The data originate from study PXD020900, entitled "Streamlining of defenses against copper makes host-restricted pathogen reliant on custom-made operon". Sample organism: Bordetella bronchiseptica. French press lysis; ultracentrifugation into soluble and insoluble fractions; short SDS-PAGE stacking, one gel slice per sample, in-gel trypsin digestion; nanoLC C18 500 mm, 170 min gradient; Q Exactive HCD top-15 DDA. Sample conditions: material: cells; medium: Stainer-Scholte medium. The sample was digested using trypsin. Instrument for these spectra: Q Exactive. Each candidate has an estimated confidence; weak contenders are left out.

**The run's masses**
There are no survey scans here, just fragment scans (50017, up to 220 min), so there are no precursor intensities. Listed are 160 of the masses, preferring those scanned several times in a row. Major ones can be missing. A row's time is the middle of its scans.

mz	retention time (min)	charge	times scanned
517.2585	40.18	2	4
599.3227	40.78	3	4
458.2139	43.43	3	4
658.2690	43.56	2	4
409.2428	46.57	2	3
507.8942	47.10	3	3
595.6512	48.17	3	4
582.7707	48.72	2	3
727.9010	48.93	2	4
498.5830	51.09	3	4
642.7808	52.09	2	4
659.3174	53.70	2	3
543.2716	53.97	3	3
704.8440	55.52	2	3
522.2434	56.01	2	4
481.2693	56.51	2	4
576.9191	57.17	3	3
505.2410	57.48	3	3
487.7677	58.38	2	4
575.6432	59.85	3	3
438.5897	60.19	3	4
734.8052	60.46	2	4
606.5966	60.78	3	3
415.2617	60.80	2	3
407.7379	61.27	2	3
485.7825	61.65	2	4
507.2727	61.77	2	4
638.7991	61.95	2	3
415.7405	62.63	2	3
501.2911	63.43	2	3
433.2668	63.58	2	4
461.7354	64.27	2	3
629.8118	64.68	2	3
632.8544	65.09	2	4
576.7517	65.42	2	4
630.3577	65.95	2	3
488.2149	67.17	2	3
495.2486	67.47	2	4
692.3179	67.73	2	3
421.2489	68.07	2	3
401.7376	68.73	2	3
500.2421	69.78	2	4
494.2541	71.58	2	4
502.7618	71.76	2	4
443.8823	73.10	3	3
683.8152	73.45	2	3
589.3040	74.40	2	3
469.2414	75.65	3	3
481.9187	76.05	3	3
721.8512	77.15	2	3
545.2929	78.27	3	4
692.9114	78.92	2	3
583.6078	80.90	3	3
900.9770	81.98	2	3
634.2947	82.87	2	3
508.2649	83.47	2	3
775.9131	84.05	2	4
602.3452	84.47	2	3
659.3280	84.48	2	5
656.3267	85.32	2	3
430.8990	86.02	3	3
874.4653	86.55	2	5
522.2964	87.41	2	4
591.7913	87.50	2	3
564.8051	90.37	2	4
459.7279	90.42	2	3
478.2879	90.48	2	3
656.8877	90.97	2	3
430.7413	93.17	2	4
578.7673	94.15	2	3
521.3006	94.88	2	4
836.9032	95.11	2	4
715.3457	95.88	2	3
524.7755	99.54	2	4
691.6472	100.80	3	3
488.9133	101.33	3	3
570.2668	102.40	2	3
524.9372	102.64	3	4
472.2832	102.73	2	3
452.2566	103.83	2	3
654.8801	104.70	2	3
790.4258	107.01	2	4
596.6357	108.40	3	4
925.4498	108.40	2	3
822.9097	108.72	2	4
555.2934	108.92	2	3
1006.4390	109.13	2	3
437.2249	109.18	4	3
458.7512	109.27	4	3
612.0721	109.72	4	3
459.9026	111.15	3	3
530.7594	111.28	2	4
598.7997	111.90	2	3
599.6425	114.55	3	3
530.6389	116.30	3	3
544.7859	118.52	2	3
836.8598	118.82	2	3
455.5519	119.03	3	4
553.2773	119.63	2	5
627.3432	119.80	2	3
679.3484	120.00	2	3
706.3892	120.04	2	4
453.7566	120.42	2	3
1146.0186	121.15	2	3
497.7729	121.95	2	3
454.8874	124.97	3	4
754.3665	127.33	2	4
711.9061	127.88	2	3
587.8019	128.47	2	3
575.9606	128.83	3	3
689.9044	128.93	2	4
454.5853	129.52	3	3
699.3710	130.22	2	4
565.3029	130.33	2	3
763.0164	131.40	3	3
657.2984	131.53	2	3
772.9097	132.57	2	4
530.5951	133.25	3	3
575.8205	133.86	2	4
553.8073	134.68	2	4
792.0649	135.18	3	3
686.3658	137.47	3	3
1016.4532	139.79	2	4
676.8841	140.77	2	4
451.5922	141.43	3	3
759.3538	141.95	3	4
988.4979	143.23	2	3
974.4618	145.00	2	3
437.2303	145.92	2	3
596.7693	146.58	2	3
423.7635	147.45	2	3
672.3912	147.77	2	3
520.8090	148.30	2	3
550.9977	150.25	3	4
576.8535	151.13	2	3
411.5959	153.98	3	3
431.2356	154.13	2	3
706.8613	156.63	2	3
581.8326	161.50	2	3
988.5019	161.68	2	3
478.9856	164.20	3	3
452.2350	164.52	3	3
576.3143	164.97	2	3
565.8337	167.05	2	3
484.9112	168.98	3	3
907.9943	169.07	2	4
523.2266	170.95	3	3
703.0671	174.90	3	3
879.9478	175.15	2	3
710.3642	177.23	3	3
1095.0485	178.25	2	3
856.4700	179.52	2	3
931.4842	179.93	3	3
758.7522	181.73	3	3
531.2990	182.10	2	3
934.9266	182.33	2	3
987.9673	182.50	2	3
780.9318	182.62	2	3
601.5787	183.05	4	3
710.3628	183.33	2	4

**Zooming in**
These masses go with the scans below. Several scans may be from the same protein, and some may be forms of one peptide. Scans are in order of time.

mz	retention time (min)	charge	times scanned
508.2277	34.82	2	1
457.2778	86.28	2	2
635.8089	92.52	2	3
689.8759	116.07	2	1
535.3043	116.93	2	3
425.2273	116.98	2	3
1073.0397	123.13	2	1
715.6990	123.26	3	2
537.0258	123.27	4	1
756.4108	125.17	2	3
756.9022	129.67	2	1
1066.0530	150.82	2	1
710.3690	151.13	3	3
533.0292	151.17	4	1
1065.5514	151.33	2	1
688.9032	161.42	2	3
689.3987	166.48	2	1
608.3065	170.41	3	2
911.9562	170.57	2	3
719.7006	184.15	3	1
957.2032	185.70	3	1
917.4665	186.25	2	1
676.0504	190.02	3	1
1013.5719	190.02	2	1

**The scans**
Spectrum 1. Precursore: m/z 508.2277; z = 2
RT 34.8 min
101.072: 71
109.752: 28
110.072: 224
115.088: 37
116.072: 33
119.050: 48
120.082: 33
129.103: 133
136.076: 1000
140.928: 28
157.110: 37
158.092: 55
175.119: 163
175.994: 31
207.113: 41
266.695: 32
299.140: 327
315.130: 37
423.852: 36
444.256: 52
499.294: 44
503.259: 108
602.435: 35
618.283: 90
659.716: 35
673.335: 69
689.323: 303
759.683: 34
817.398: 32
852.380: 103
Marked peaks: 175.119 -> y1; 503.259 -> y4; 618.283 -> y5; 689.323 -> y6; 852.380 -> y7; 157.110 -> y1-H2O; 158.092 -> y1-NH3; 299.140 -> a2; 315.130 -> int. ADQ; 101.072 -> imm. Q; 136.076 -> imm. Y
Plausible peptides:
  YYADQAER (0.99)
Source protein: Bifunctional protein PutA (putA, A0A0H3LL36)

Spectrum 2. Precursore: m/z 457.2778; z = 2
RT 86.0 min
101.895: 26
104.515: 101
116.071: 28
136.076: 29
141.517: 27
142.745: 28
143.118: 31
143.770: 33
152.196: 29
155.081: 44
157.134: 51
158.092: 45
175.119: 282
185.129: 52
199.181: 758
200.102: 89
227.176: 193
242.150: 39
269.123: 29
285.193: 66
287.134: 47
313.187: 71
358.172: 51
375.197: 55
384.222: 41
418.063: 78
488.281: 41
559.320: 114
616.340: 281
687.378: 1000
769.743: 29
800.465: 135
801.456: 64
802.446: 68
Marked peaks: 175.119 -> y1; 375.197 -> y3; 488.281 -> y4; 559.320 -> y5; 616.340 -> y6; 687.378 -> y7; 800.465 -> y8; 227.176 -> b2; 158.092 -> y1-NH3; 287.134 -> y2-NH3; 358.172 -> y3-NH3; 199.181 -> a2; 157.134 -> int. IA-CO; 185.129 -> int. IA; 200.102 -> int. AGA; 242.150 -> int. IAG; 313.187 -> int. IAGA
Plausible peptides:
  IIAGALAER (0.99)
Source protein: Bifunctional protein PutA (putA, A0A0H3LL36)

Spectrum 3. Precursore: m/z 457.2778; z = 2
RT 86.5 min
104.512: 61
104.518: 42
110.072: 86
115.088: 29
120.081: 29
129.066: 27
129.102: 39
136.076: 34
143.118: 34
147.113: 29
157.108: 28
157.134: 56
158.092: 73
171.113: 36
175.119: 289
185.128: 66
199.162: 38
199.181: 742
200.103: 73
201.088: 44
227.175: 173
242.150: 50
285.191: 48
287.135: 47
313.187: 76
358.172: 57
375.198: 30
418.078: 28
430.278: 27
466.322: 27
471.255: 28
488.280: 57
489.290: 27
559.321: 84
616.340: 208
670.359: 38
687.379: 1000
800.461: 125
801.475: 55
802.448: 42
The same precursor as scan 2. Recurring here: scan 2's b2, y1, y3, y4, y5, y6, y7 and y8.
Marked peaks: 175.119 -> y1; 375.198 -> y3; 488.280 -> y4; 559.321 -> y5; 616.340 -> y6; 687.379 -> y7; 800.461 -> y8; 227.175 -> b2; 157.108 -> y1-H2O; 158.092 -> y1-NH3; 287.135 -> y2-NH3; 358.172 -> y3-NH3; 471.255 -> y4-NH3; 670.359 -> y7-NH3; 199.181 -> a2; 129.066 -> int. AG; 157.134 -> int. IA-CO; 185.128 -> int. IA; 200.103 -> int. AGA; 201.088 -> int. AE; 242.150 -> int. IAG; 313.187 -> int. IAGA
Plausible peptides:
  IIAGALAER (0.99)
Source protein: Bifunctional protein PutA (putA, A0A0H3LL36)

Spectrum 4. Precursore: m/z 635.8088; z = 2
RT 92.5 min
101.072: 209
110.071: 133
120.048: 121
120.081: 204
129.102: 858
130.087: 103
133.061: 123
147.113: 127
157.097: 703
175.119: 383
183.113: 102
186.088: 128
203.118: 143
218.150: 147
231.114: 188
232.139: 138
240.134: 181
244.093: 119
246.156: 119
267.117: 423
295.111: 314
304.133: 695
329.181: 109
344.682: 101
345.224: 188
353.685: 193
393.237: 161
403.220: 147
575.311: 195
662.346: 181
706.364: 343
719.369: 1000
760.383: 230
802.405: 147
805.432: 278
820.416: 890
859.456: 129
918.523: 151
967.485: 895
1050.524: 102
Marked peaks: 175.119 -> y1; 246.156 -> y2; 345.224 -> y3; 575.311 -> y5; 662.346 -> y6; 719.369 -> y7; 820.416 -> y8; 967.485 -> y9; 157.097 -> b2; 304.133 -> b3; 802.405 -> y8-H2O; 1050.524 -> y10-CH4SO; 240.134 -> b3-CH4SO; 129.102 -> a2; 267.117 -> int. M(+15.99)F-CO; 295.111 -> int. M(+15.99)F; 120.081 -> imm. F
Plausible peptides:
  GVM(+15.99)FTGSTEVAR (0.99)
Source protein: Bifunctional protein PutA (putA, A0A0H3LL36)

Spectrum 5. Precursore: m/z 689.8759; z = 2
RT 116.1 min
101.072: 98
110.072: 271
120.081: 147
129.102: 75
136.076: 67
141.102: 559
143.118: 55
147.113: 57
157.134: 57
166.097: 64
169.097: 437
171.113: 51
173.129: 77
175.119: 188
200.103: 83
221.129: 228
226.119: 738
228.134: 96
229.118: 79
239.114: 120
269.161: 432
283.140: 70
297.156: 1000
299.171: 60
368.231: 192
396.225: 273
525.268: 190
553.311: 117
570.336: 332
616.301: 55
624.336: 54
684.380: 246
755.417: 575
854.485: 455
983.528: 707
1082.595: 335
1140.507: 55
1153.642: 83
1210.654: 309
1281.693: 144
Marked peaks: 175.119 -> y1; 570.336 -> y5; 684.380 -> y6; 755.417 -> y7; 854.485 -> y8; 983.528 -> y9; 1082.595 -> y10; 1153.642 -> y11; 1210.654 -> y12; 1281.693 -> y13; 169.097 -> b2; 226.119 -> b3; 297.156 -> b4; 396.225 -> b5; 525.268 -> b6; 624.336 -> b7; 553.311 -> y5-NH3; 141.102 -> a2; 269.161 -> a4; 368.231 -> a5; 143.118 -> int. AV-CO; 171.113 -> int. AV; 200.103 -> int. AGA; 228.134 -> int. NL; 229.118 -> int. VE; 283.140 -> int. ANP; 299.171 -> int. ANL
Plausible peptides:
  PAGAVEVANPANLR (0.99)
Source protein: Bifunctional protein PutA (putA, A0A0H3LL36)

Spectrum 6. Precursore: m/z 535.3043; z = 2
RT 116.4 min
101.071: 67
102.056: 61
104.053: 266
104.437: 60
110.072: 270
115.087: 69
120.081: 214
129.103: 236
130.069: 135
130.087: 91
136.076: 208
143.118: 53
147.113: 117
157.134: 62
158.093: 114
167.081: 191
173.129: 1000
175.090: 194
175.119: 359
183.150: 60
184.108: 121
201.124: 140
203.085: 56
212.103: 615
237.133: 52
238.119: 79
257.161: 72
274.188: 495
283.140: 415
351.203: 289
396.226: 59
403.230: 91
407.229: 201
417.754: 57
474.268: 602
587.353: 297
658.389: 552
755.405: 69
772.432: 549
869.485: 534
Marked peaks: 175.119 -> y1; 274.188 -> y2; 403.230 -> y3; 474.268 -> y4; 587.353 -> y5; 658.389 -> y6; 772.432 -> y7; 869.485 -> y8; 201.124 -> b2; 158.093 -> y1-NH3; 257.161 -> y2-NH3; 755.405 -> y7-NH3; 173.129 -> a2; 184.108 -> int. PN-CO; 212.103 -> int. PN; 283.140 -> int. PNA; 396.226 -> int. LPNA; 102.056 -> imm. E
Plausible peptides:
  SLPNAIAEVR (0.99)
Source protein: Bifunctional protein PutA (putA, A0A0H3LL36)

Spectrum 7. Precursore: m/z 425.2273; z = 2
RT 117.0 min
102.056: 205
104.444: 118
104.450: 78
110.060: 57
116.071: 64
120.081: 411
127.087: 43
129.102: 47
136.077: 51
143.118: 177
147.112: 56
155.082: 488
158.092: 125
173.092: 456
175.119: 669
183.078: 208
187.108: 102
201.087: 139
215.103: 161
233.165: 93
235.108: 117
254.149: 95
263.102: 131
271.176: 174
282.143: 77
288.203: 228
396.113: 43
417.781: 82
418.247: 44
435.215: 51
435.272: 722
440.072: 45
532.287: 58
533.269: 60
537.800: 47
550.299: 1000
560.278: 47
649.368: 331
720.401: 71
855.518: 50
Marked peaks: 175.119 -> y1; 288.203 -> y2; 435.272 -> y3; 550.299 -> y4; 649.368 -> y5; 720.401 -> y6; 201.087 -> b2; 158.092 -> y1-NH3; 271.176 -> y2-NH3; 418.247 -> y3-NH3; 532.287 -> y4-H2O; 533.269 -> y4-NH3; 183.078 -> b2-H2O; 282.143 -> b3-H2O; 102.056 -> a1; 173.092 -> a2; 187.108 -> int. VD-CO; 215.103 -> int. VD; 235.108 -> int. DF-CO; 263.102 -> int. DF; 120.081 -> imm. F
Plausible peptides:
  EAVDFLR (0.99)
Source protein: Bifunctional protein PutA (putA, A0A0H3LL36)

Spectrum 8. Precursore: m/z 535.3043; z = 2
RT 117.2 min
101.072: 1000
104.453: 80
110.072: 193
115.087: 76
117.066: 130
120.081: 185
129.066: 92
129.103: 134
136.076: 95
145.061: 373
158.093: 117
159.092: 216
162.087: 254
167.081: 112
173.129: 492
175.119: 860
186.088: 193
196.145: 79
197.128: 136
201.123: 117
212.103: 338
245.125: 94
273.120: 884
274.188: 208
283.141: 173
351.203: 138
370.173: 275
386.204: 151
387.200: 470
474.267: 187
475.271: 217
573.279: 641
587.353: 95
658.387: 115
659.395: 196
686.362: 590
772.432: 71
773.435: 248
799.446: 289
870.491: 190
Same precursor as scan 6. Shared peaks include scan 6's b2, y1, y2, y4, y5, y6 and y7.
Marked peaks: 175.119 -> y1; 274.188 -> y2; 474.267 -> y4; 587.353 -> y5; 658.387 -> y6; 772.432 -> y7; 201.123 -> b2; 158.093 -> y1-NH3; 386.204 -> y3-NH3; 173.129 -> a2; 283.141 -> int. PNA
Plausible peptides:
  SLPNAIAEVR (0.99)
Source protein: Bifunctional protein PutA (putA, A0A0H3LL36)
Probably mixed in: SGQIIWPDR [z=2] - 145.061 -> b2; 273.120 -> b3; 387.200 -> y3; 573.279 -> y4; 686.362 -> y5; 799.446 -> y6

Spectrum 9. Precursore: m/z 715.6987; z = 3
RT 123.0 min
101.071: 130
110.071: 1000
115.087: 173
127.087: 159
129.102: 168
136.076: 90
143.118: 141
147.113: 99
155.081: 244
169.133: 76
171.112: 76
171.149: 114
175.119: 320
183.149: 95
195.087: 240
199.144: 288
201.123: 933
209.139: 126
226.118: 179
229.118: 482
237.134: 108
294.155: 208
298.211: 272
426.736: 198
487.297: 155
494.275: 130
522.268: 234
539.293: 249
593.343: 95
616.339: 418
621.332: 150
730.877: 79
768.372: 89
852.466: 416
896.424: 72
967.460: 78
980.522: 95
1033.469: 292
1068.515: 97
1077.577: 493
Marked peaks: 175.119 -> y1; 487.297 -> y4; 616.339 -> y5; 852.466 -> y7; 426.736 -> y7(2+); 980.522 -> y8; 1077.577 -> y9; 539.293 -> y9(2+); 229.118 -> b2; 522.268 -> b5; 621.332 -> b6; 768.372 -> b7; 896.424 -> b8; 967.460 -> b9; 1068.515 -> b10; 201.123 -> a2; 494.275 -> a5; 593.343 -> a6; 195.087 -> int. GH; 209.139 -> int. HV-CO; 226.118 -> int. PQ; 237.134 -> int. HV; 294.155 -> int. VGH; 101.071 -> imm. Q; 110.071 -> imm. H
Plausible peptides:
  DIVGHVM(+15.99)QATPQHVEQALR (0.99)
Source protein: Bifunctional protein PutA (putA, A0A0H3LL36)

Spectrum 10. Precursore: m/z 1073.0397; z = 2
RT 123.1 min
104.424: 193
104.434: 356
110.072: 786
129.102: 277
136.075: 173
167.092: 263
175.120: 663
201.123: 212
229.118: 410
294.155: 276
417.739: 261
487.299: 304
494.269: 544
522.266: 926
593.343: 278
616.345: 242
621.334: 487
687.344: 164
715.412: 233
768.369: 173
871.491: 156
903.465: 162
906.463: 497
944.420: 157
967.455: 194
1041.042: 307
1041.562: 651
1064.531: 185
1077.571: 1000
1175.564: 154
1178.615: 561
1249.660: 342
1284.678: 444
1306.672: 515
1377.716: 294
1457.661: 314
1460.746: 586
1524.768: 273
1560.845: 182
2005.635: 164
Same neutral mass as scan 9, in a different charge state and at about the same time. The peaks in common include scan 9's b5, b6, b7, b9, y1, y4, y5 and y9.
Marked peaks: 175.120 -> y1; 487.299 -> y4; 616.345 -> y5; 715.412 -> y6; 1077.571 -> y9; 1178.615 -> y10; 1249.660 -> y11; 1377.716 -> y12; 1524.768 -> y13; 229.118 -> b2; 522.266 -> b5; 621.334 -> b6; 768.369 -> b7; 967.455 -> b9; 903.465 -> b9-CH4SO; 201.123 -> a2; 494.269 -> a5; 593.343 -> a6; 1041.042 -> parent-CH4SO(2+); 1064.531 -> parent-NH3(2+); 294.155 -> int. VGH; 110.072 -> imm. H
Plausible peptides:
  DIVGHVM(+15.99)QATPQHVEQALR (0.90)
Source protein: Bifunctional protein PutA (putA, A0A0H3LL36)

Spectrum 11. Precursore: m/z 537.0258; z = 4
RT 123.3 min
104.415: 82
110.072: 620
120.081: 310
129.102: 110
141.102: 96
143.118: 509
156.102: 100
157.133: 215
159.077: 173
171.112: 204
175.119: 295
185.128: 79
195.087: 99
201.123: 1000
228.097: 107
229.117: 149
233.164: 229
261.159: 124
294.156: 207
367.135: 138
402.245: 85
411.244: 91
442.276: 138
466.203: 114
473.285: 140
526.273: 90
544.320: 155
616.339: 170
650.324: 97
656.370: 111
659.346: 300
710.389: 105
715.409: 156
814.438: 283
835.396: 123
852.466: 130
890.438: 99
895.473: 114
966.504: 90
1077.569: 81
The same neutral mass as scan 9, at another charge and at about the same time. Recurring here: that scan's b2, y1, y5, y7 and y9.
Marked peaks: 175.119 -> y1; 616.339 -> y5; 715.409 -> y6; 852.466 -> y7; 1077.569 -> y9; 229.117 -> b2; 201.123 -> a2; 294.156 -> int. VGH; 110.072 -> imm. H
Plausible peptides:
  DIVGHVM(+15.99)QATPQHVEQALR (0.90)
Source protein: Bifunctional protein PutA (putA, A0A0H3LL36)
Probably mixed in: GLSSAASAANAAIDHVR [z=3] - 171.112 -> b2; 411.244 -> y3; 526.273 -> y4; 710.389 -> y6; 895.473 -> y8; 966.504 -> y9

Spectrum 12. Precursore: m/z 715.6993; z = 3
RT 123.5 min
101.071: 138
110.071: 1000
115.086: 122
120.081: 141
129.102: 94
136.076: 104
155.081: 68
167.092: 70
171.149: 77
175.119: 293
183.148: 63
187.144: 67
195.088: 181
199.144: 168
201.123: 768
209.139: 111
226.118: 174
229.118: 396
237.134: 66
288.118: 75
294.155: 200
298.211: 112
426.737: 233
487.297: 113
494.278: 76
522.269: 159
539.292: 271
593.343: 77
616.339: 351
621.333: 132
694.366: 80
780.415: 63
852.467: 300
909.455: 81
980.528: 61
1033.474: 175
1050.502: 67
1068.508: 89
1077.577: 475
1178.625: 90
The same precursor as scan 9. Recurring here: that scan's y1, y4, y5, y7, y7(2+), y8, y9 and y9(2+).
Marked peaks: 175.119 -> y1; 487.297 -> y4; 616.339 -> y5; 852.467 -> y7; 426.737 -> y7(2+); 980.528 -> y8; 1077.577 -> y9; 539.292 -> y9(2+); 1178.625 -> y10; 909.455 -> y16(2+); 229.118 -> b2; 522.269 -> b5; 621.333 -> b6; 1068.508 -> b10; 1050.502 -> b10-H2O; 201.123 -> a2; 593.343 -> a6; 694.366 -> parent-CH4SO(3+); 167.092 -> int. GH-CO; 195.088 -> int. GH; 209.139 -> int. HV-CO; 226.118 -> int. PQ; 237.134 -> int. HV; 294.155 -> int. VGH; 101.071 -> imm. Q; 110.071 -> imm. H
Plausible peptides:
  DIVGHVM(+15.99)QATPQHVEQALR (0.99)
Source protein: Bifunctional protein PutA (putA, A0A0H3LL36)

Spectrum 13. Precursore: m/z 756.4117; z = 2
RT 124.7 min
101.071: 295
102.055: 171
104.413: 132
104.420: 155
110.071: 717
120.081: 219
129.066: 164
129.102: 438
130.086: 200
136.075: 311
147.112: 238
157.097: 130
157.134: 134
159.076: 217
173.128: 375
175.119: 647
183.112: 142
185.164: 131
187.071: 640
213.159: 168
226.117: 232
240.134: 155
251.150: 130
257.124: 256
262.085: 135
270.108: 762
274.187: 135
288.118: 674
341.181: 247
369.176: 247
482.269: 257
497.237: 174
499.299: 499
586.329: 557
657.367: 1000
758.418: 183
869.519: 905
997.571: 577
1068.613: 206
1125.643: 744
Marked peaks: 175.119 -> y1; 274.187 -> y2; 499.299 -> y4; 586.329 -> y5; 657.367 -> y6; 869.519 -> y8; 997.571 -> y9; 1068.613 -> y10; 1125.643 -> y11; 187.071 -> b2; 288.118 -> b3; 482.269 -> y4-NH3; 270.108 -> b3-H2O; 369.176 -> b4-H2O; 497.237 -> b6-H2O; 159.076 -> a2; 129.066 -> int. GA; 129.102 -> int. VG-CO; 157.097 -> int. VG; 185.164 -> int. LV-CO; 213.159 -> int. LV; 226.117 -> int. PQ; 257.124 -> int. GAQ; 101.071 -> imm. Q; 102.055 -> imm. E
Plausible peptides:
  GETVGAQLVASPQVR (0.99)
Source protein: Bifunctional protein PutA (putA, A0A0H3LL36)

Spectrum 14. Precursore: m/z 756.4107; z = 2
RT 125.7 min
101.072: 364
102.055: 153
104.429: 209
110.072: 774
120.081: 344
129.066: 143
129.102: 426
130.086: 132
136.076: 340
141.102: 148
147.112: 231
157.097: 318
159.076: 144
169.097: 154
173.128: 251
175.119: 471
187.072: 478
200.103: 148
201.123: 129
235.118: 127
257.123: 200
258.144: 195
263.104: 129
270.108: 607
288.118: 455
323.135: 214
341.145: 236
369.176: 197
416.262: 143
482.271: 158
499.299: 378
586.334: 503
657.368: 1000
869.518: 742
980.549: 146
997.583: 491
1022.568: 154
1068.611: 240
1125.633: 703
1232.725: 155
Same precursor as scan 13. The peaks in common include scan 13's y1, y4, y5, y6, y8, y9, y10 and y11.
Marked peaks: 175.119 -> y1; 499.299 -> y4; 586.334 -> y5; 657.368 -> y6; 869.518 -> y8; 997.583 -> y9; 1068.611 -> y10; 1125.633 -> y11; 187.072 -> b2; 288.118 -> b3; 482.271 -> y4-NH3; 980.549 -> y9-NH3; 270.108 -> b3-H2O; 369.176 -> b4-H2O; 159.076 -> a2; 129.066 -> int. GA; 129.102 -> int. VG-CO; 157.097 -> int. VG; 173.128 -> int. TV-CO; 200.103 -> int. AQ; 201.123 -> int. TV; 257.123 -> int. GAQ; 258.144 -> int. TVG; 101.072 -> imm. Q; 102.055 -> imm. E
Plausible peptides:
  GETVGAQLVASPQVR (0.99)
Source protein: Bifunctional protein PutA (putA, A0A0H3LL36)

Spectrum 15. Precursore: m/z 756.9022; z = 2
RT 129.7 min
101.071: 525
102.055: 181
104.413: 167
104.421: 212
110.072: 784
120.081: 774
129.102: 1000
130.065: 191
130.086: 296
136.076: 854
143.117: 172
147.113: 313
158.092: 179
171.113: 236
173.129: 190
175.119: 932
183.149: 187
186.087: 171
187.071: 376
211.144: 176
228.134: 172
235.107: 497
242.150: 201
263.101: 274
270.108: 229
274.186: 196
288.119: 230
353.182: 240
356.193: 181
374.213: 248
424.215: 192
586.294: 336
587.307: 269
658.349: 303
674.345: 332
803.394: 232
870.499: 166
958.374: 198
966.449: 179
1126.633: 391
Relative to scan 13, the neutral mass is about 0.98 Da heavier. The peaks in common include that scan's b2, b3, y1 and y2. Moved by the same mass: scan 13's y5 to 587.307, y6 to 658.349, y8 to 870.499, y11 to 1126.633.
Marked peaks: 175.119 -> y1; 274.186 -> y2; 587.307 -> y5; 658.349 -> y6; 870.499 -> y8; 1126.633 -> y11; 187.071 -> b2; 288.119 -> b3; 158.092 -> y1-NH3; 270.108 -> b3-H2O; 228.134 -> int. VGA; 356.193 -> int. VGAQ; 101.071 -> imm. Q; 102.055 -> imm. E
Plausible peptides:
  GETVGAQLVASPQ(+0.98)VR (0.95)
Source protein: Bifunctional protein PutA (putA, A0A0H3LL36)

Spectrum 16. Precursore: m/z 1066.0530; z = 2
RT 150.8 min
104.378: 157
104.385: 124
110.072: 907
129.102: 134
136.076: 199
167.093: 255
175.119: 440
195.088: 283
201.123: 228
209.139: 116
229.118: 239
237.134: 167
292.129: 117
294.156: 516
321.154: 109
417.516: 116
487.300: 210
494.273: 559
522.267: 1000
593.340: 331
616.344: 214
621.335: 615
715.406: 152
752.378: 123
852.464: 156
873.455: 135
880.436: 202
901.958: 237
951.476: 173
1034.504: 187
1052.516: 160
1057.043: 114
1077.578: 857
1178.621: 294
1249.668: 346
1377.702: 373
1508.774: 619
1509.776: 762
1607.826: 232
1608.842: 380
Marked peaks: 175.119 -> y1; 487.300 -> y4; 616.344 -> y5; 715.406 -> y6; 852.464 -> y7; 1077.578 -> y9; 1178.621 -> y10; 1249.668 -> y11; 1377.702 -> y12; 1508.774 -> y13; 1607.826 -> y14; 229.118 -> b2; 522.267 -> b5; 621.335 -> b6; 752.378 -> b7; 880.436 -> b8; 951.476 -> b9; 1052.516 -> b10; 1034.504 -> b10-H2O; 201.123 -> a2; 494.273 -> a5; 593.340 -> a6; 167.093 -> int. GH-CO; 195.088 -> int. GH; 209.139 -> int. HV-CO; 237.134 -> int. HV; 294.156 -> int. VGH; 110.072 -> imm. H; 1509.776 -> y13 M+1; 1608.842 -> y14 M+1
Plausible peptides:
  DIVGHVMQATPQHVEQALR picked at isotope +2 (0.99)
Source protein: Bifunctional protein PutA (putA, A0A0H3LL36)

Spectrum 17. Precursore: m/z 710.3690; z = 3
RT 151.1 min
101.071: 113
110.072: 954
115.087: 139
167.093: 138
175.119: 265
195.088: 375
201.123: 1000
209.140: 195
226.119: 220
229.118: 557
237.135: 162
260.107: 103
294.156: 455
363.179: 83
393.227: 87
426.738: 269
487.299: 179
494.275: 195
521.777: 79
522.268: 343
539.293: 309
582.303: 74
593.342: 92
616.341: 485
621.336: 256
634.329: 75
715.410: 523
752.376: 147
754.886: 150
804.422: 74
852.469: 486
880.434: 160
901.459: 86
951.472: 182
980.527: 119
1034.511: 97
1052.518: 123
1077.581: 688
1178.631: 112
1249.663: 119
Relative to scan 10, this peptide measures about 15.98 Da lighter. Recurring here: that scan's b6, y1, y4, y5, y6, y9, y10 and y11. Moved by the same mass: scan 10's b7 to 752.376, b9 to 951.472.
Marked peaks: 175.119 -> y1; 487.299 -> y4; 616.341 -> y5; 715.410 -> y6; 852.469 -> y7; 426.738 -> y7(2+); 980.527 -> y8; 1077.581 -> y9; 539.293 -> y9(2+); 1178.631 -> y10; 1249.663 -> y11; 754.886 -> y13(2+); 804.422 -> y14(2+); 901.459 -> y16(2+); 634.329 -> y17(3+); 229.118 -> b2; 522.268 -> b5; 621.336 -> b6; 752.376 -> b7; 880.434 -> b8; 951.472 -> b9; 1052.518 -> b10; 1034.511 -> b10-H2O; 201.123 -> a2; 494.275 -> a5; 593.342 -> a6; 167.093 -> int. GH-CO; 195.088 -> int. GH; 209.140 -> int. HV-CO; 226.119 -> int. PQ; 237.135 -> int. HV; 260.107 -> int. MQ; 294.156 -> int. VGH; 363.179 -> int. PQH; 393.227 -> int. VGHV; 101.071 -> imm. Q; 110.072 -> imm. H
Plausible peptides:
  DIVGHVMQATPQHVEQALR (0.99)
Source protein: Bifunctional protein PutA (putA, A0A0H3LL36)

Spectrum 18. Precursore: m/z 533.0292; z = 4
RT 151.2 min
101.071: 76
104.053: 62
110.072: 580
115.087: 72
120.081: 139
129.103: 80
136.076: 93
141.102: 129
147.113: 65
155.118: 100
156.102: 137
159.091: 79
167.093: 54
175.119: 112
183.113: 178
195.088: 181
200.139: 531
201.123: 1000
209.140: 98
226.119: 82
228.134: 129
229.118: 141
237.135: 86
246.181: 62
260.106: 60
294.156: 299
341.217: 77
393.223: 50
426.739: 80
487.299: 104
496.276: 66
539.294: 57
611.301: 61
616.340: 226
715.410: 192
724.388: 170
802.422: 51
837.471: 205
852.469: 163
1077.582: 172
The same neutral mass as scan 17, in a different charge state and at about the same time. Recurring here: that scan's y1, y4, y5, y6, y7, y7(2+), y9 and y9(2+).
Marked peaks: 175.119 -> y1; 487.299 -> y4; 616.340 -> y5; 715.410 -> y6; 852.469 -> y7; 426.739 -> y7(2+); 1077.582 -> y9; 539.294 -> y9(2+); 229.118 -> b2; 201.123 -> a2; 167.093 -> int. GH-CO; 195.088 -> int. GH; 209.140 -> int. HV-CO; 226.119 -> int. PQ; 237.135 -> int. HV; 260.106 -> int. MQ; 294.156 -> int. VGH; 393.223 -> int. VGHV; 101.071 -> imm. Q; 104.053 -> imm. M; 110.072 -> imm. H
Plausible peptides:
  DIVGHVMQATPQHVEQALR (0.90)
Source protein: Bifunctional protein PutA (putA, A0A0H3LL36)

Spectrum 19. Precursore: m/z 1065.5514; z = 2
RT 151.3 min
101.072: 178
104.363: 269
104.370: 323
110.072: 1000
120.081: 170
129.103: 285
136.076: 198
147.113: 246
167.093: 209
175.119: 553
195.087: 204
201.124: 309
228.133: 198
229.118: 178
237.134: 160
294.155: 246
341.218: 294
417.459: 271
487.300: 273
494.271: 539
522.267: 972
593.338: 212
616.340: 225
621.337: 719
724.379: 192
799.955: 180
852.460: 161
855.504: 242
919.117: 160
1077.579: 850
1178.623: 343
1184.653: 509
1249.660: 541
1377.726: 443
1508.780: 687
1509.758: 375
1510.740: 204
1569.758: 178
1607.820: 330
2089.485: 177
Marked peaks: 175.119 -> y1; 487.300 -> y4; 616.340 -> y5; 852.460 -> y7; 1077.579 -> y9; 1178.623 -> y10; 1249.660 -> y11; 1377.726 -> y12; 1508.780 -> y13; 1607.820 -> y14; 229.118 -> b2; 522.267 -> b5; 621.337 -> b6; 201.124 -> a2; 494.271 -> a5; 593.338 -> a6; 167.093 -> int. GH-CO; 195.087 -> int. GH; 237.134 -> int. HV; 294.155 -> int. VGH; 101.072 -> imm. Q; 110.072 -> imm. H
Plausible peptides:
  DIVGHVMQATPQHVEQALR picked at isotope +1 (0.99)
Source protein: Bifunctional protein PutA (putA, A0A0H3LL36)

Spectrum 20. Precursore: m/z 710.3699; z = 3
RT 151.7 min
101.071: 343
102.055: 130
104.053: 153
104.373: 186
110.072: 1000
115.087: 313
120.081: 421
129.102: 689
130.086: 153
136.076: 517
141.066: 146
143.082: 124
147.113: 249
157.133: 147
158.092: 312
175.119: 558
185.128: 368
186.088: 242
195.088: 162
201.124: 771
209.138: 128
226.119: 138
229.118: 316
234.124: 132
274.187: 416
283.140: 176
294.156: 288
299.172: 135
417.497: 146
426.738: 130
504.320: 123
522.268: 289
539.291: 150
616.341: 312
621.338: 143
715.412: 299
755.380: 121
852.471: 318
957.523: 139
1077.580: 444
The same neutral mass as scan 18, in a different charge state and at about the same time. Shared peaks include that scan's b2, y1, y5, y6, y7, y7(2+), y9 and y9(2+).
Marked peaks: 175.119 -> y1; 616.341 -> y5; 715.412 -> y6; 852.471 -> y7; 426.738 -> y7(2+); 1077.580 -> y9; 539.291 -> y9(2+); 229.118 -> b2; 522.268 -> b5; 621.338 -> b6; 158.092 -> y1-NH3; 201.124 -> a2; 157.133 -> int. AL-CO; 185.128 -> int. AL; 195.088 -> int. GH; 226.119 -> int. PQ; 294.156 -> int. VGH; 101.071 -> imm. Q; 102.055 -> imm. E; 104.053 -> imm. M; 110.072 -> imm. H
Plausible peptides:
  DIVGHVMQATPQHVEQALR (0.90)
Source protein: Bifunctional protein PutA (putA, A0A0H3LL36)

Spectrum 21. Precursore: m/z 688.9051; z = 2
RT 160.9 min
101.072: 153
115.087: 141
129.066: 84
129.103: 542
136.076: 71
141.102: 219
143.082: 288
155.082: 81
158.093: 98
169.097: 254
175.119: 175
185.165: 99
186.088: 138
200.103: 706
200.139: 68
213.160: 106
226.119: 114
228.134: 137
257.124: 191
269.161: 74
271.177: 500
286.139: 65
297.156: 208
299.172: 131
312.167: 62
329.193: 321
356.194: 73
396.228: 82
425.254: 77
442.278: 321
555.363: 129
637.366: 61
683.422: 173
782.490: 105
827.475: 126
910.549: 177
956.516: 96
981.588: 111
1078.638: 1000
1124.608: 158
Marked peaks: 175.119 -> y1; 329.193 -> y3; 442.278 -> y4; 555.363 -> y5; 683.422 -> y6; 782.490 -> y7; 910.549 -> y9; 981.588 -> y10; 1078.638 -> y11; 143.082 -> b2; 200.103 -> b3; 299.172 -> b4; 396.228 -> b5; 158.093 -> y1-NH3; 312.167 -> y3-NH3; 425.254 -> y4-NH3; 115.087 -> a2; 271.177 -> a4; 129.066 -> int. AG; 141.102 -> int. PA-CO; 155.082 -> int. PG; 169.097 -> int. PA; 200.139 -> int. VQ-CO; 226.119 -> int. PAG; 228.134 -> int. VQ; 297.156 -> int. PAGA; 101.072 -> imm. Q
Plausible peptides:
  AAGVPAGAVQLLPGR (0.99)
Source protein: Bifunctional protein PutA (putA, A0A0H3LL36)
Probably mixed in: NAAVQVVGAQPAEGSQIPGIR [z=3] - 186.088 -> b2; 257.124 -> b3; 356.194 -> b4; 827.475 -> y8; 956.516 -> y9; 1124.608 -> y11

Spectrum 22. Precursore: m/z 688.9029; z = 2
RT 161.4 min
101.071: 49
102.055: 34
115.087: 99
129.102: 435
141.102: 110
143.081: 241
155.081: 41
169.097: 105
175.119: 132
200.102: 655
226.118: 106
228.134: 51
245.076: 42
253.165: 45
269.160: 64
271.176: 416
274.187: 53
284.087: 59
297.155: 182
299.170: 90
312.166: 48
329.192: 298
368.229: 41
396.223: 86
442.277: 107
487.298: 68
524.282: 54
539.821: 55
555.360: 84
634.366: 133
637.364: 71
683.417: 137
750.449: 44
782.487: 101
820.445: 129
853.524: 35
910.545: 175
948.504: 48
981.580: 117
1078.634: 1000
Same precursor as scan 21. The peaks in common include that scan's y3, y4, y5, y6, y7, y9, y10 and y11.
Marked peaks: 175.119 -> y1; 329.192 -> y3; 442.277 -> y4; 555.360 -> y5; 683.417 -> y6; 782.487 -> y7; 853.524 -> y8; 910.545 -> y9; 981.580 -> y10; 1078.634 -> y11; 539.821 -> y11(2+); 143.081 -> b2; 200.102 -> b3; 299.170 -> b4; 396.223 -> b5; 524.282 -> b7; 312.166 -> y3-NH3; 115.087 -> a2; 271.176 -> a4; 368.229 -> a5; 141.102 -> int. PA-CO; 155.081 -> int. PG; 169.097 -> int. PA; 226.118 -> int. PAG; 228.134 -> int. VQ; 297.155 -> int. PAGA; 101.071 -> imm. Q
Plausible peptides:
  AAGVPAGAVQLLPGR (0.99)
Source protein: Bifunctional protein PutA (putA, A0A0H3LL36)
Probably mixed in: QGDEQWFNVVR [z=2] - 274.187 -> y2; 487.298 -> y4; 634.366 -> y5; 820.445 -> y6; 948.504 -> y7

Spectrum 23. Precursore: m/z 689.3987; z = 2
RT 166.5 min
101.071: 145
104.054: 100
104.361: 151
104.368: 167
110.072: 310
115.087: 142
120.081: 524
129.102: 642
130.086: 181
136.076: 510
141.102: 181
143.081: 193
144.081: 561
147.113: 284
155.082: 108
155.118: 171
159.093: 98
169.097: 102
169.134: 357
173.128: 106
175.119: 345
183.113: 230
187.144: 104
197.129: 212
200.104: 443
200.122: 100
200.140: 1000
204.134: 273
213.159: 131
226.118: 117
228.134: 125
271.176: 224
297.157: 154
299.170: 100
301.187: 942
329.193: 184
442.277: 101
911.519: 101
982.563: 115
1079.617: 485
Relative to scan 21, the neutral mass is about 0.99 Da heavier. Shared peaks include that scan's b2, b3, b4, y1, y3 and y4. Moved by the same mass: that scan's y9 to 911.519, y10 to 982.563, y11 to 1079.617.
Marked peaks: 175.119 -> y1; 329.193 -> y3; 442.277 -> y4; 911.519 -> y9; 982.563 -> y10; 1079.617 -> y11; 143.081 -> b2; 200.104 -> b3; 299.170 -> b4; 115.087 -> a2; 271.176 -> a4; 226.118 -> int. PAG; 228.134 -> int. AGV; 297.157 -> int. PAGA
Plausible peptides:
  AAGVPAGAVQ(+0.98)LLPGR (0.90)
Source protein: Bifunctional protein PutA (putA, A0A0H3LL36)

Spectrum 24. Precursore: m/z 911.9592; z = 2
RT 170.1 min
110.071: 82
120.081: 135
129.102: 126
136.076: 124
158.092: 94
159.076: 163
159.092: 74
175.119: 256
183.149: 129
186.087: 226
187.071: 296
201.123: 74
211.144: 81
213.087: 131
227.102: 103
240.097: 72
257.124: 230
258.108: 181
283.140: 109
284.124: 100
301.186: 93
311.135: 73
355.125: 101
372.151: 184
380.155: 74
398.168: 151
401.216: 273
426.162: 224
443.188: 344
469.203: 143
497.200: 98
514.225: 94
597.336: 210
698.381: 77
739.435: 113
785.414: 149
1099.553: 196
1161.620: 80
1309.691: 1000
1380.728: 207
Marked peaks: 175.119 -> y1; 401.216 -> y3; 597.336 -> y5; 698.381 -> y6; 785.414 -> y7; 1099.553 -> y9; 1309.691 -> y11; 1380.728 -> y12; 187.071 -> b2; 258.108 -> b3; 372.151 -> b4; 443.188 -> b5; 514.225 -> b6; 158.092 -> y1-NH3; 240.097 -> b3-H2O; 355.125 -> b4-NH3; 426.162 -> b5-NH3; 497.200 -> b6-NH3; 159.076 -> a2; 183.149 -> int. PI-CO; 186.087 -> int. AN; 211.144 -> int. PI; 227.102 -> int. PE; 257.124 -> int. AAN; 159.092 -> imm. W
Plausible peptides:
  DAANAAPIWQSTPVPER (0.99)
Source protein: Bifunctional protein PutA (putA, A0A0H3LL36)

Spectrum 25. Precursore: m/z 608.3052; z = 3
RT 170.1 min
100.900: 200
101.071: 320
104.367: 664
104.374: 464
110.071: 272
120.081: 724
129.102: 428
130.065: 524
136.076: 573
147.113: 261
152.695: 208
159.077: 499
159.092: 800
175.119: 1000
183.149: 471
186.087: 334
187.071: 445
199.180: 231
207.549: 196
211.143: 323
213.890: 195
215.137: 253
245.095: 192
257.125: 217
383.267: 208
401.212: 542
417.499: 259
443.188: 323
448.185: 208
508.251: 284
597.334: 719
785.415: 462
The same neutral mass as scan 24, at another charge and at about the same time. Recurring here: scan 24's b2, b5, y1, y3, y5 and y7.
Marked peaks: 175.119 -> y1; 401.212 -> y3; 597.334 -> y5; 785.415 -> y7; 187.071 -> b2; 443.188 -> b5; 159.077 -> a2; 257.125 -> int. AAN; 101.071 -> imm. Q; 159.092 -> imm. W
Plausible peptides:
  DAANAAPIWQSTPVPER (0.90)
Source protein: Bifunctional protein PutA (putA, A0A0H3LL36)

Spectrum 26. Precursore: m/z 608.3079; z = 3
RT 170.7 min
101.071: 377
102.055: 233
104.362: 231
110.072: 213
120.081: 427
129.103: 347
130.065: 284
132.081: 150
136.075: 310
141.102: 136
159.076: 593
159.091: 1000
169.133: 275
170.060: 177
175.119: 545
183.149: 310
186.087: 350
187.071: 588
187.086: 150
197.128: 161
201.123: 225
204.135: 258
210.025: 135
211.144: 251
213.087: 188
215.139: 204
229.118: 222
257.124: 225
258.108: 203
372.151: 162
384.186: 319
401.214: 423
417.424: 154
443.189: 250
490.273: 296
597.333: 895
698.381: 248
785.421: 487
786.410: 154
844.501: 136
Same neutral mass as scan 24, at another charge. Recurring here: that scan's b3, b4, b5, y1, y3, y5, y6 and y7.
Marked peaks: 175.119 -> y1; 401.214 -> y3; 597.333 -> y5; 698.381 -> y6; 785.421 -> y7; 187.071 -> b2; 258.108 -> b3; 372.151 -> b4; 443.189 -> b5; 384.186 -> y3-NH3; 159.076 -> a2; 169.133 -> int. PV-CO; 183.149 -> int. PI-CO; 186.087 -> int. AN; 197.128 -> int. PV; 211.144 -> int. PI; 257.124 -> int. AAN; 101.071 -> imm. Q; 102.055 -> imm. E; 159.091 -> imm. W
Plausible peptides:
  DAANAAPIWQSTPVPER (0.99)
Source protein: Bifunctional protein PutA (putA, A0A0H3LL36)

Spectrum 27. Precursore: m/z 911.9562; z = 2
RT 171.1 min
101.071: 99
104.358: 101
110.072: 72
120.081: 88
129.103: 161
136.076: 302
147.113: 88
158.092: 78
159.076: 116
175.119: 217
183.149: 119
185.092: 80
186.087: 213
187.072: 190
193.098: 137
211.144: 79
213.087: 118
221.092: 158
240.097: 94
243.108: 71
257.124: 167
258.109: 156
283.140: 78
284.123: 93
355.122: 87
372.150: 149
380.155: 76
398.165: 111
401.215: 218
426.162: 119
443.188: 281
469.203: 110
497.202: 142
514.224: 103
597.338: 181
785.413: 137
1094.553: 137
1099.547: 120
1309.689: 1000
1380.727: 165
Same neutral mass as scan 26, in a different charge state and at about the same time. Recurring here: scan 26's b2, b3, b4, b5, y1, y3, y5 and y7.
Marked peaks: 175.119 -> y1; 401.215 -> y3; 597.338 -> y5; 785.413 -> y7; 1099.547 -> y9; 1309.689 -> y11; 1380.727 -> y12; 187.072 -> b2; 258.109 -> b3; 372.150 -> b4; 443.188 -> b5; 514.224 -> b6; 158.092 -> y1-NH3; 240.097 -> b3-H2O; 355.122 -> b4-NH3; 426.162 -> b5-NH3; 497.202 -> b6-NH3; 159.076 -> a2; 183.149 -> int. PI-CO; 186.087 -> int. AN; 211.144 -> int. PI; 257.124 -> int. AAN; 101.071 -> imm. Q
Plausible peptides:
  DAANAAPIWQSTPVPER (0.99)
Source protein: Bifunctional protein PutA (putA, A0A0H3LL36)

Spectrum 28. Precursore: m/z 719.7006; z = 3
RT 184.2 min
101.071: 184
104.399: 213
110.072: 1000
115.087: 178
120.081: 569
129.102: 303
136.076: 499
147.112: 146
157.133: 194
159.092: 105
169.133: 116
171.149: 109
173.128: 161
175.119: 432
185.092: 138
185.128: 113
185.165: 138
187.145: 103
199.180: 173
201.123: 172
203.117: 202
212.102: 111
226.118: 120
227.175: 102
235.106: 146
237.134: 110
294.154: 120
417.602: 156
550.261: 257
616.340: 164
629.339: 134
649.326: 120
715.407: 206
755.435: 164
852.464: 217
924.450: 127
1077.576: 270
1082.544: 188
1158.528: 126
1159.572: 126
Marked peaks: 175.119 -> y1; 616.340 -> y5; 715.407 -> y6; 852.464 -> y7; 1077.576 -> y9; 550.261 -> b5; 649.326 -> b6; 294.154 -> int. VGH; 101.071 -> imm. Q; 110.072 -> imm. H
Plausible peptides:
  (+27.99)-DIVGHVMQATPQHVEQALR (0.35)
Source protein: Bifunctional protein PutA (putA, A0A0H3LL36), if the peptide is right

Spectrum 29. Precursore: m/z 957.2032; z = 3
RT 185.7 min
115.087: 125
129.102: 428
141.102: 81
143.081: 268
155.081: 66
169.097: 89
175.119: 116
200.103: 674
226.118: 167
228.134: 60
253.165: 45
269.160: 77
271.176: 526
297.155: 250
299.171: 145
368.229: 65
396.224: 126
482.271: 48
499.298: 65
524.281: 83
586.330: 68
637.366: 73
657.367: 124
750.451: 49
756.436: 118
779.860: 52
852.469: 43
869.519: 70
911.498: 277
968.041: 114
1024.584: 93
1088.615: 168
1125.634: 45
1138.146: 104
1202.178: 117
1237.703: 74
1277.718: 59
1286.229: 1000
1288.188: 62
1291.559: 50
Compared with scan 13, this peptide measures about 1357.78 Da heavier. The peaks in common include that scan's y1, y4, y5, y6, y8 and y11.
Marked peaks: 175.119 -> y1; 499.298 -> y4; 586.330 -> y5; 657.367 -> y6; 756.436 -> y7; 869.519 -> y8; 1125.634 -> y11; 911.498 -> y18(2+); 968.041 -> y19(2+); 1024.584 -> y20(2+); 1088.615 -> y21(2+); 1138.146 -> y22(2+); 1202.178 -> y24(2+); 1237.703 -> y25(2+); 1286.229 -> y26(2+); 143.081 -> b2; 200.103 -> b3; 299.171 -> b4; 396.224 -> b5; 524.281 -> b7; 482.271 -> y4-NH3; 1277.718 -> y26-NH3(2+); 115.087 -> a2; 271.176 -> a4; 368.229 -> a5; 141.102 -> int. PA-CO; 155.081 -> int. PG; 169.097 -> int. PA; 226.118 -> int. PQ; 228.134 -> int. VQ; 297.155 -> int. PAGA
Plausible peptides:
  AAGVPAGAVQLLPGRGETVGAQLVASPQVR (0.99)
Source protein: Bifunctional protein PutA (putA, A0A0H3LL36)

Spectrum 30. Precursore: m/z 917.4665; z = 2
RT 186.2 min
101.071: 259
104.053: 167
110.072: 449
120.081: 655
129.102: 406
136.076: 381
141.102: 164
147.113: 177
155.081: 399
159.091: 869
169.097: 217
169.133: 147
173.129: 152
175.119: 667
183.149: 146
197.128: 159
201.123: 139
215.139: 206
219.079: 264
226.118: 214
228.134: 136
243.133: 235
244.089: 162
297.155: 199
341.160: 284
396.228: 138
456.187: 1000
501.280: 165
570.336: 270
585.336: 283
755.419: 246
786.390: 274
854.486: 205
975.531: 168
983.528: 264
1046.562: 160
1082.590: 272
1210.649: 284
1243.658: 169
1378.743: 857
Relative to scan 5, this peptide measures about 455.18 Da heavier. The peaks in common include scan 5's y1, y5, y7, y8, y9, y10 and y12.
Marked peaks: 175.119 -> y1; 570.336 -> y5; 755.419 -> y7; 854.486 -> y8; 983.528 -> y9; 1082.590 -> y10; 1210.649 -> y12; 1378.743 -> y14; 155.081 -> b2; 341.160 -> b3; 456.187 -> b4; 141.102 -> int. PA-CO; 169.097 -> int. PA; 226.118 -> int. PAG; 228.134 -> int. NL; 297.155 -> int. PAGA; 159.091 -> imm. W
Plausible peptides:
  PGWDPAGAVEVANPANLR (0.99)
Source protein: Bifunctional protein PutA (putA, A0A0H3LL36)

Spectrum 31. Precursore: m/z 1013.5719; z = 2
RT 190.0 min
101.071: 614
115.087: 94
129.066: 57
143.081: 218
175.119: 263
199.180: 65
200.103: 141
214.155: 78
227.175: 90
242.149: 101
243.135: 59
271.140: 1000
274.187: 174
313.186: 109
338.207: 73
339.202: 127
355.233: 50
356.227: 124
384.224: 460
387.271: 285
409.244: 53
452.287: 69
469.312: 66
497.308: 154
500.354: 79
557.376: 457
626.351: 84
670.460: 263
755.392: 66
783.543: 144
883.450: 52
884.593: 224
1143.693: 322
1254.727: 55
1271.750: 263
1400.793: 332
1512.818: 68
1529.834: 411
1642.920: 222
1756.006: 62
Marked peaks: 175.119 -> y1; 274.187 -> y2; 387.271 -> y3; 500.354 -> y4; 557.376 -> y5; 670.460 -> y6; 783.543 -> y7; 884.593 -> y8; 1143.693 -> y10; 1271.750 -> y11; 1400.793 -> y12; 1529.834 -> y13; 1642.920 -> y14; 1756.006 -> y15; 143.081 -> b2; 271.140 -> b3; 384.224 -> b4; 497.308 -> b5; 626.351 -> b6; 755.392 -> b7; 883.450 -> b8; 1254.727 -> y11-NH3; 1512.818 -> y13-NH3; 115.087 -> a2; 356.227 -> a4; 469.312 -> a5; 199.180 -> int. LL-CO; 200.103 -> int. AQ; 214.155 -> int. QL-CO; 227.175 -> int. LL; 242.149 -> int. QL; 243.135 -> int. LE; 313.186 -> int. AQL; 355.233 -> int. QLL; 101.071 -> imm. Q
Plausible peptides:
  AAQLLEEQMQTLLGLIVR (0.99)
Source protein: Bifunctional protein PutA (putA, A0A0H3LL36)

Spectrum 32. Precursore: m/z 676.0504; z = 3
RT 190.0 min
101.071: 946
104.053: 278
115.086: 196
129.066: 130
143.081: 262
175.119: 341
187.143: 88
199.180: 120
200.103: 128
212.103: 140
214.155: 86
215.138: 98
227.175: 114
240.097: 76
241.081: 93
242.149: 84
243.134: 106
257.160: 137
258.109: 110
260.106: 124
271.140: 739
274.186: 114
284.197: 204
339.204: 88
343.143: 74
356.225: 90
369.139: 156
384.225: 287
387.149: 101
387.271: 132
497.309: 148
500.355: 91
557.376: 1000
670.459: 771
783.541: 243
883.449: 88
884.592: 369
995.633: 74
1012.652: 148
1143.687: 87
The same neutral mass as scan 31, in a different charge state and at about the same time. Recurring here: that scan's y2, y3, y4, y5, y6, y7, y8 and y10.
Marked peaks: 175.119 -> y1; 274.186 -> y2; 387.271 -> y3; 500.355 -> y4; 557.376 -> y5; 670.459 -> y6; 783.541 -> y7; 884.592 -> y8; 1012.652 -> y9; 1143.687 -> y10; 143.081 -> b2; 271.140 -> b3; 384.225 -> b4; 497.309 -> b5; 883.449 -> b8; 257.160 -> y2-NH3; 995.633 -> y9-NH3; 115.086 -> a2; 187.143 -> int. TL-CO; 199.180 -> int. LL-CO; 200.103 -> int. AQ; 214.155 -> int. QL-CO; 215.138 -> int. TL; 227.175 -> int. LL; 240.097 -> int. EQ-H2O; 242.149 -> int. QL; 243.134 -> int. LE; 258.109 -> int. EQ; 260.106 -> int. QM; 284.197 -> int. LLG; 369.139 -> int. EEQ-H2O; 387.149 -> int. EEQ; 101.071 -> imm. Q; 104.053 -> imm. M
Plausible peptides:
  AAQLLEEQMQTLLGLIVR (0.99)
Source protein: Bifunctional protein PutA (putA, A0A0H3LL36)

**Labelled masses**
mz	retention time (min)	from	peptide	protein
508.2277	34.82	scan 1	YYADQAER	putA
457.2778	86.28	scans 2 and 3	IIAGALAER	putA
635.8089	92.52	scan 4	GVM(+15.99)FTGSTEVAR	putA
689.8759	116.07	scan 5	PAGAVEVANPANLR	putA
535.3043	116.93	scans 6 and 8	SLPNAIAEVR	putA
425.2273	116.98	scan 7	EAVDFLR	putA
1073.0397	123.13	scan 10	DIVGHVM(+15.99)QATPQHVEQALR	putA
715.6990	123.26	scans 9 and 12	DIVGHVM(+15.99)QATPQHVEQALR	putA
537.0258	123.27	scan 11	DIVGHVM(+15.99)QATPQHVEQALR	putA
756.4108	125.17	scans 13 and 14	GETVGAQLVASPQVR	putA
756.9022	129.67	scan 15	GETVGAQLVASPQ(+0.98)VR	putA
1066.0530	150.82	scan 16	DIVGHVMQATPQHVEQALR picked at isotope +2	putA
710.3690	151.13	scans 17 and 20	DIVGHVMQATPQHVEQALR	putA
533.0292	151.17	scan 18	DIVGHVMQATPQHVEQALR	putA
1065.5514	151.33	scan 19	DIVGHVMQATPQHVEQALR picked at isotope +1	putA
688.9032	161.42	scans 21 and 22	AAGVPAGAVQLLPGR	putA
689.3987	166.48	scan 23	AAGVPAGAVQ(+0.98)LLPGR	putA
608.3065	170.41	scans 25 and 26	DAANAAPIWQSTPVPER	putA
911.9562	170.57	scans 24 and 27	DAANAAPIWQSTPVPER	putA
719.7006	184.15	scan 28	(+27.99)-DIVGHVMQATPQHVEQALR (only a guess)	putA, if the peptide is right
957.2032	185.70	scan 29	AAGVPAGAVQLLPGRGETVGAQLVASPQVR	putA
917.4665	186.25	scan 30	PGWDPAGAVEVANPANLR	putA
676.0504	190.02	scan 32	AAQLLEEQMQTLLGLIVR	putA
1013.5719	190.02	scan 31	AAQLLEEQMQTLLGLIVR	putA

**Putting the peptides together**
- Scans 1, 2, 3, 4, 5, 6, 7, 8, 9, 10, 11, 12, 13, 14, 15, 16, 17, 18, 19, 20, 21, 22, 23, 24, 25, 26, 27, 29, 30, 31 and 32: 13 peptides of Bifunctional protein PutA (putA, A0A0H3LL36). These scans cover residues 649-702, 709-726, 731-755 and 816-866 of its 1273 residues. Scan 28 may belong here too.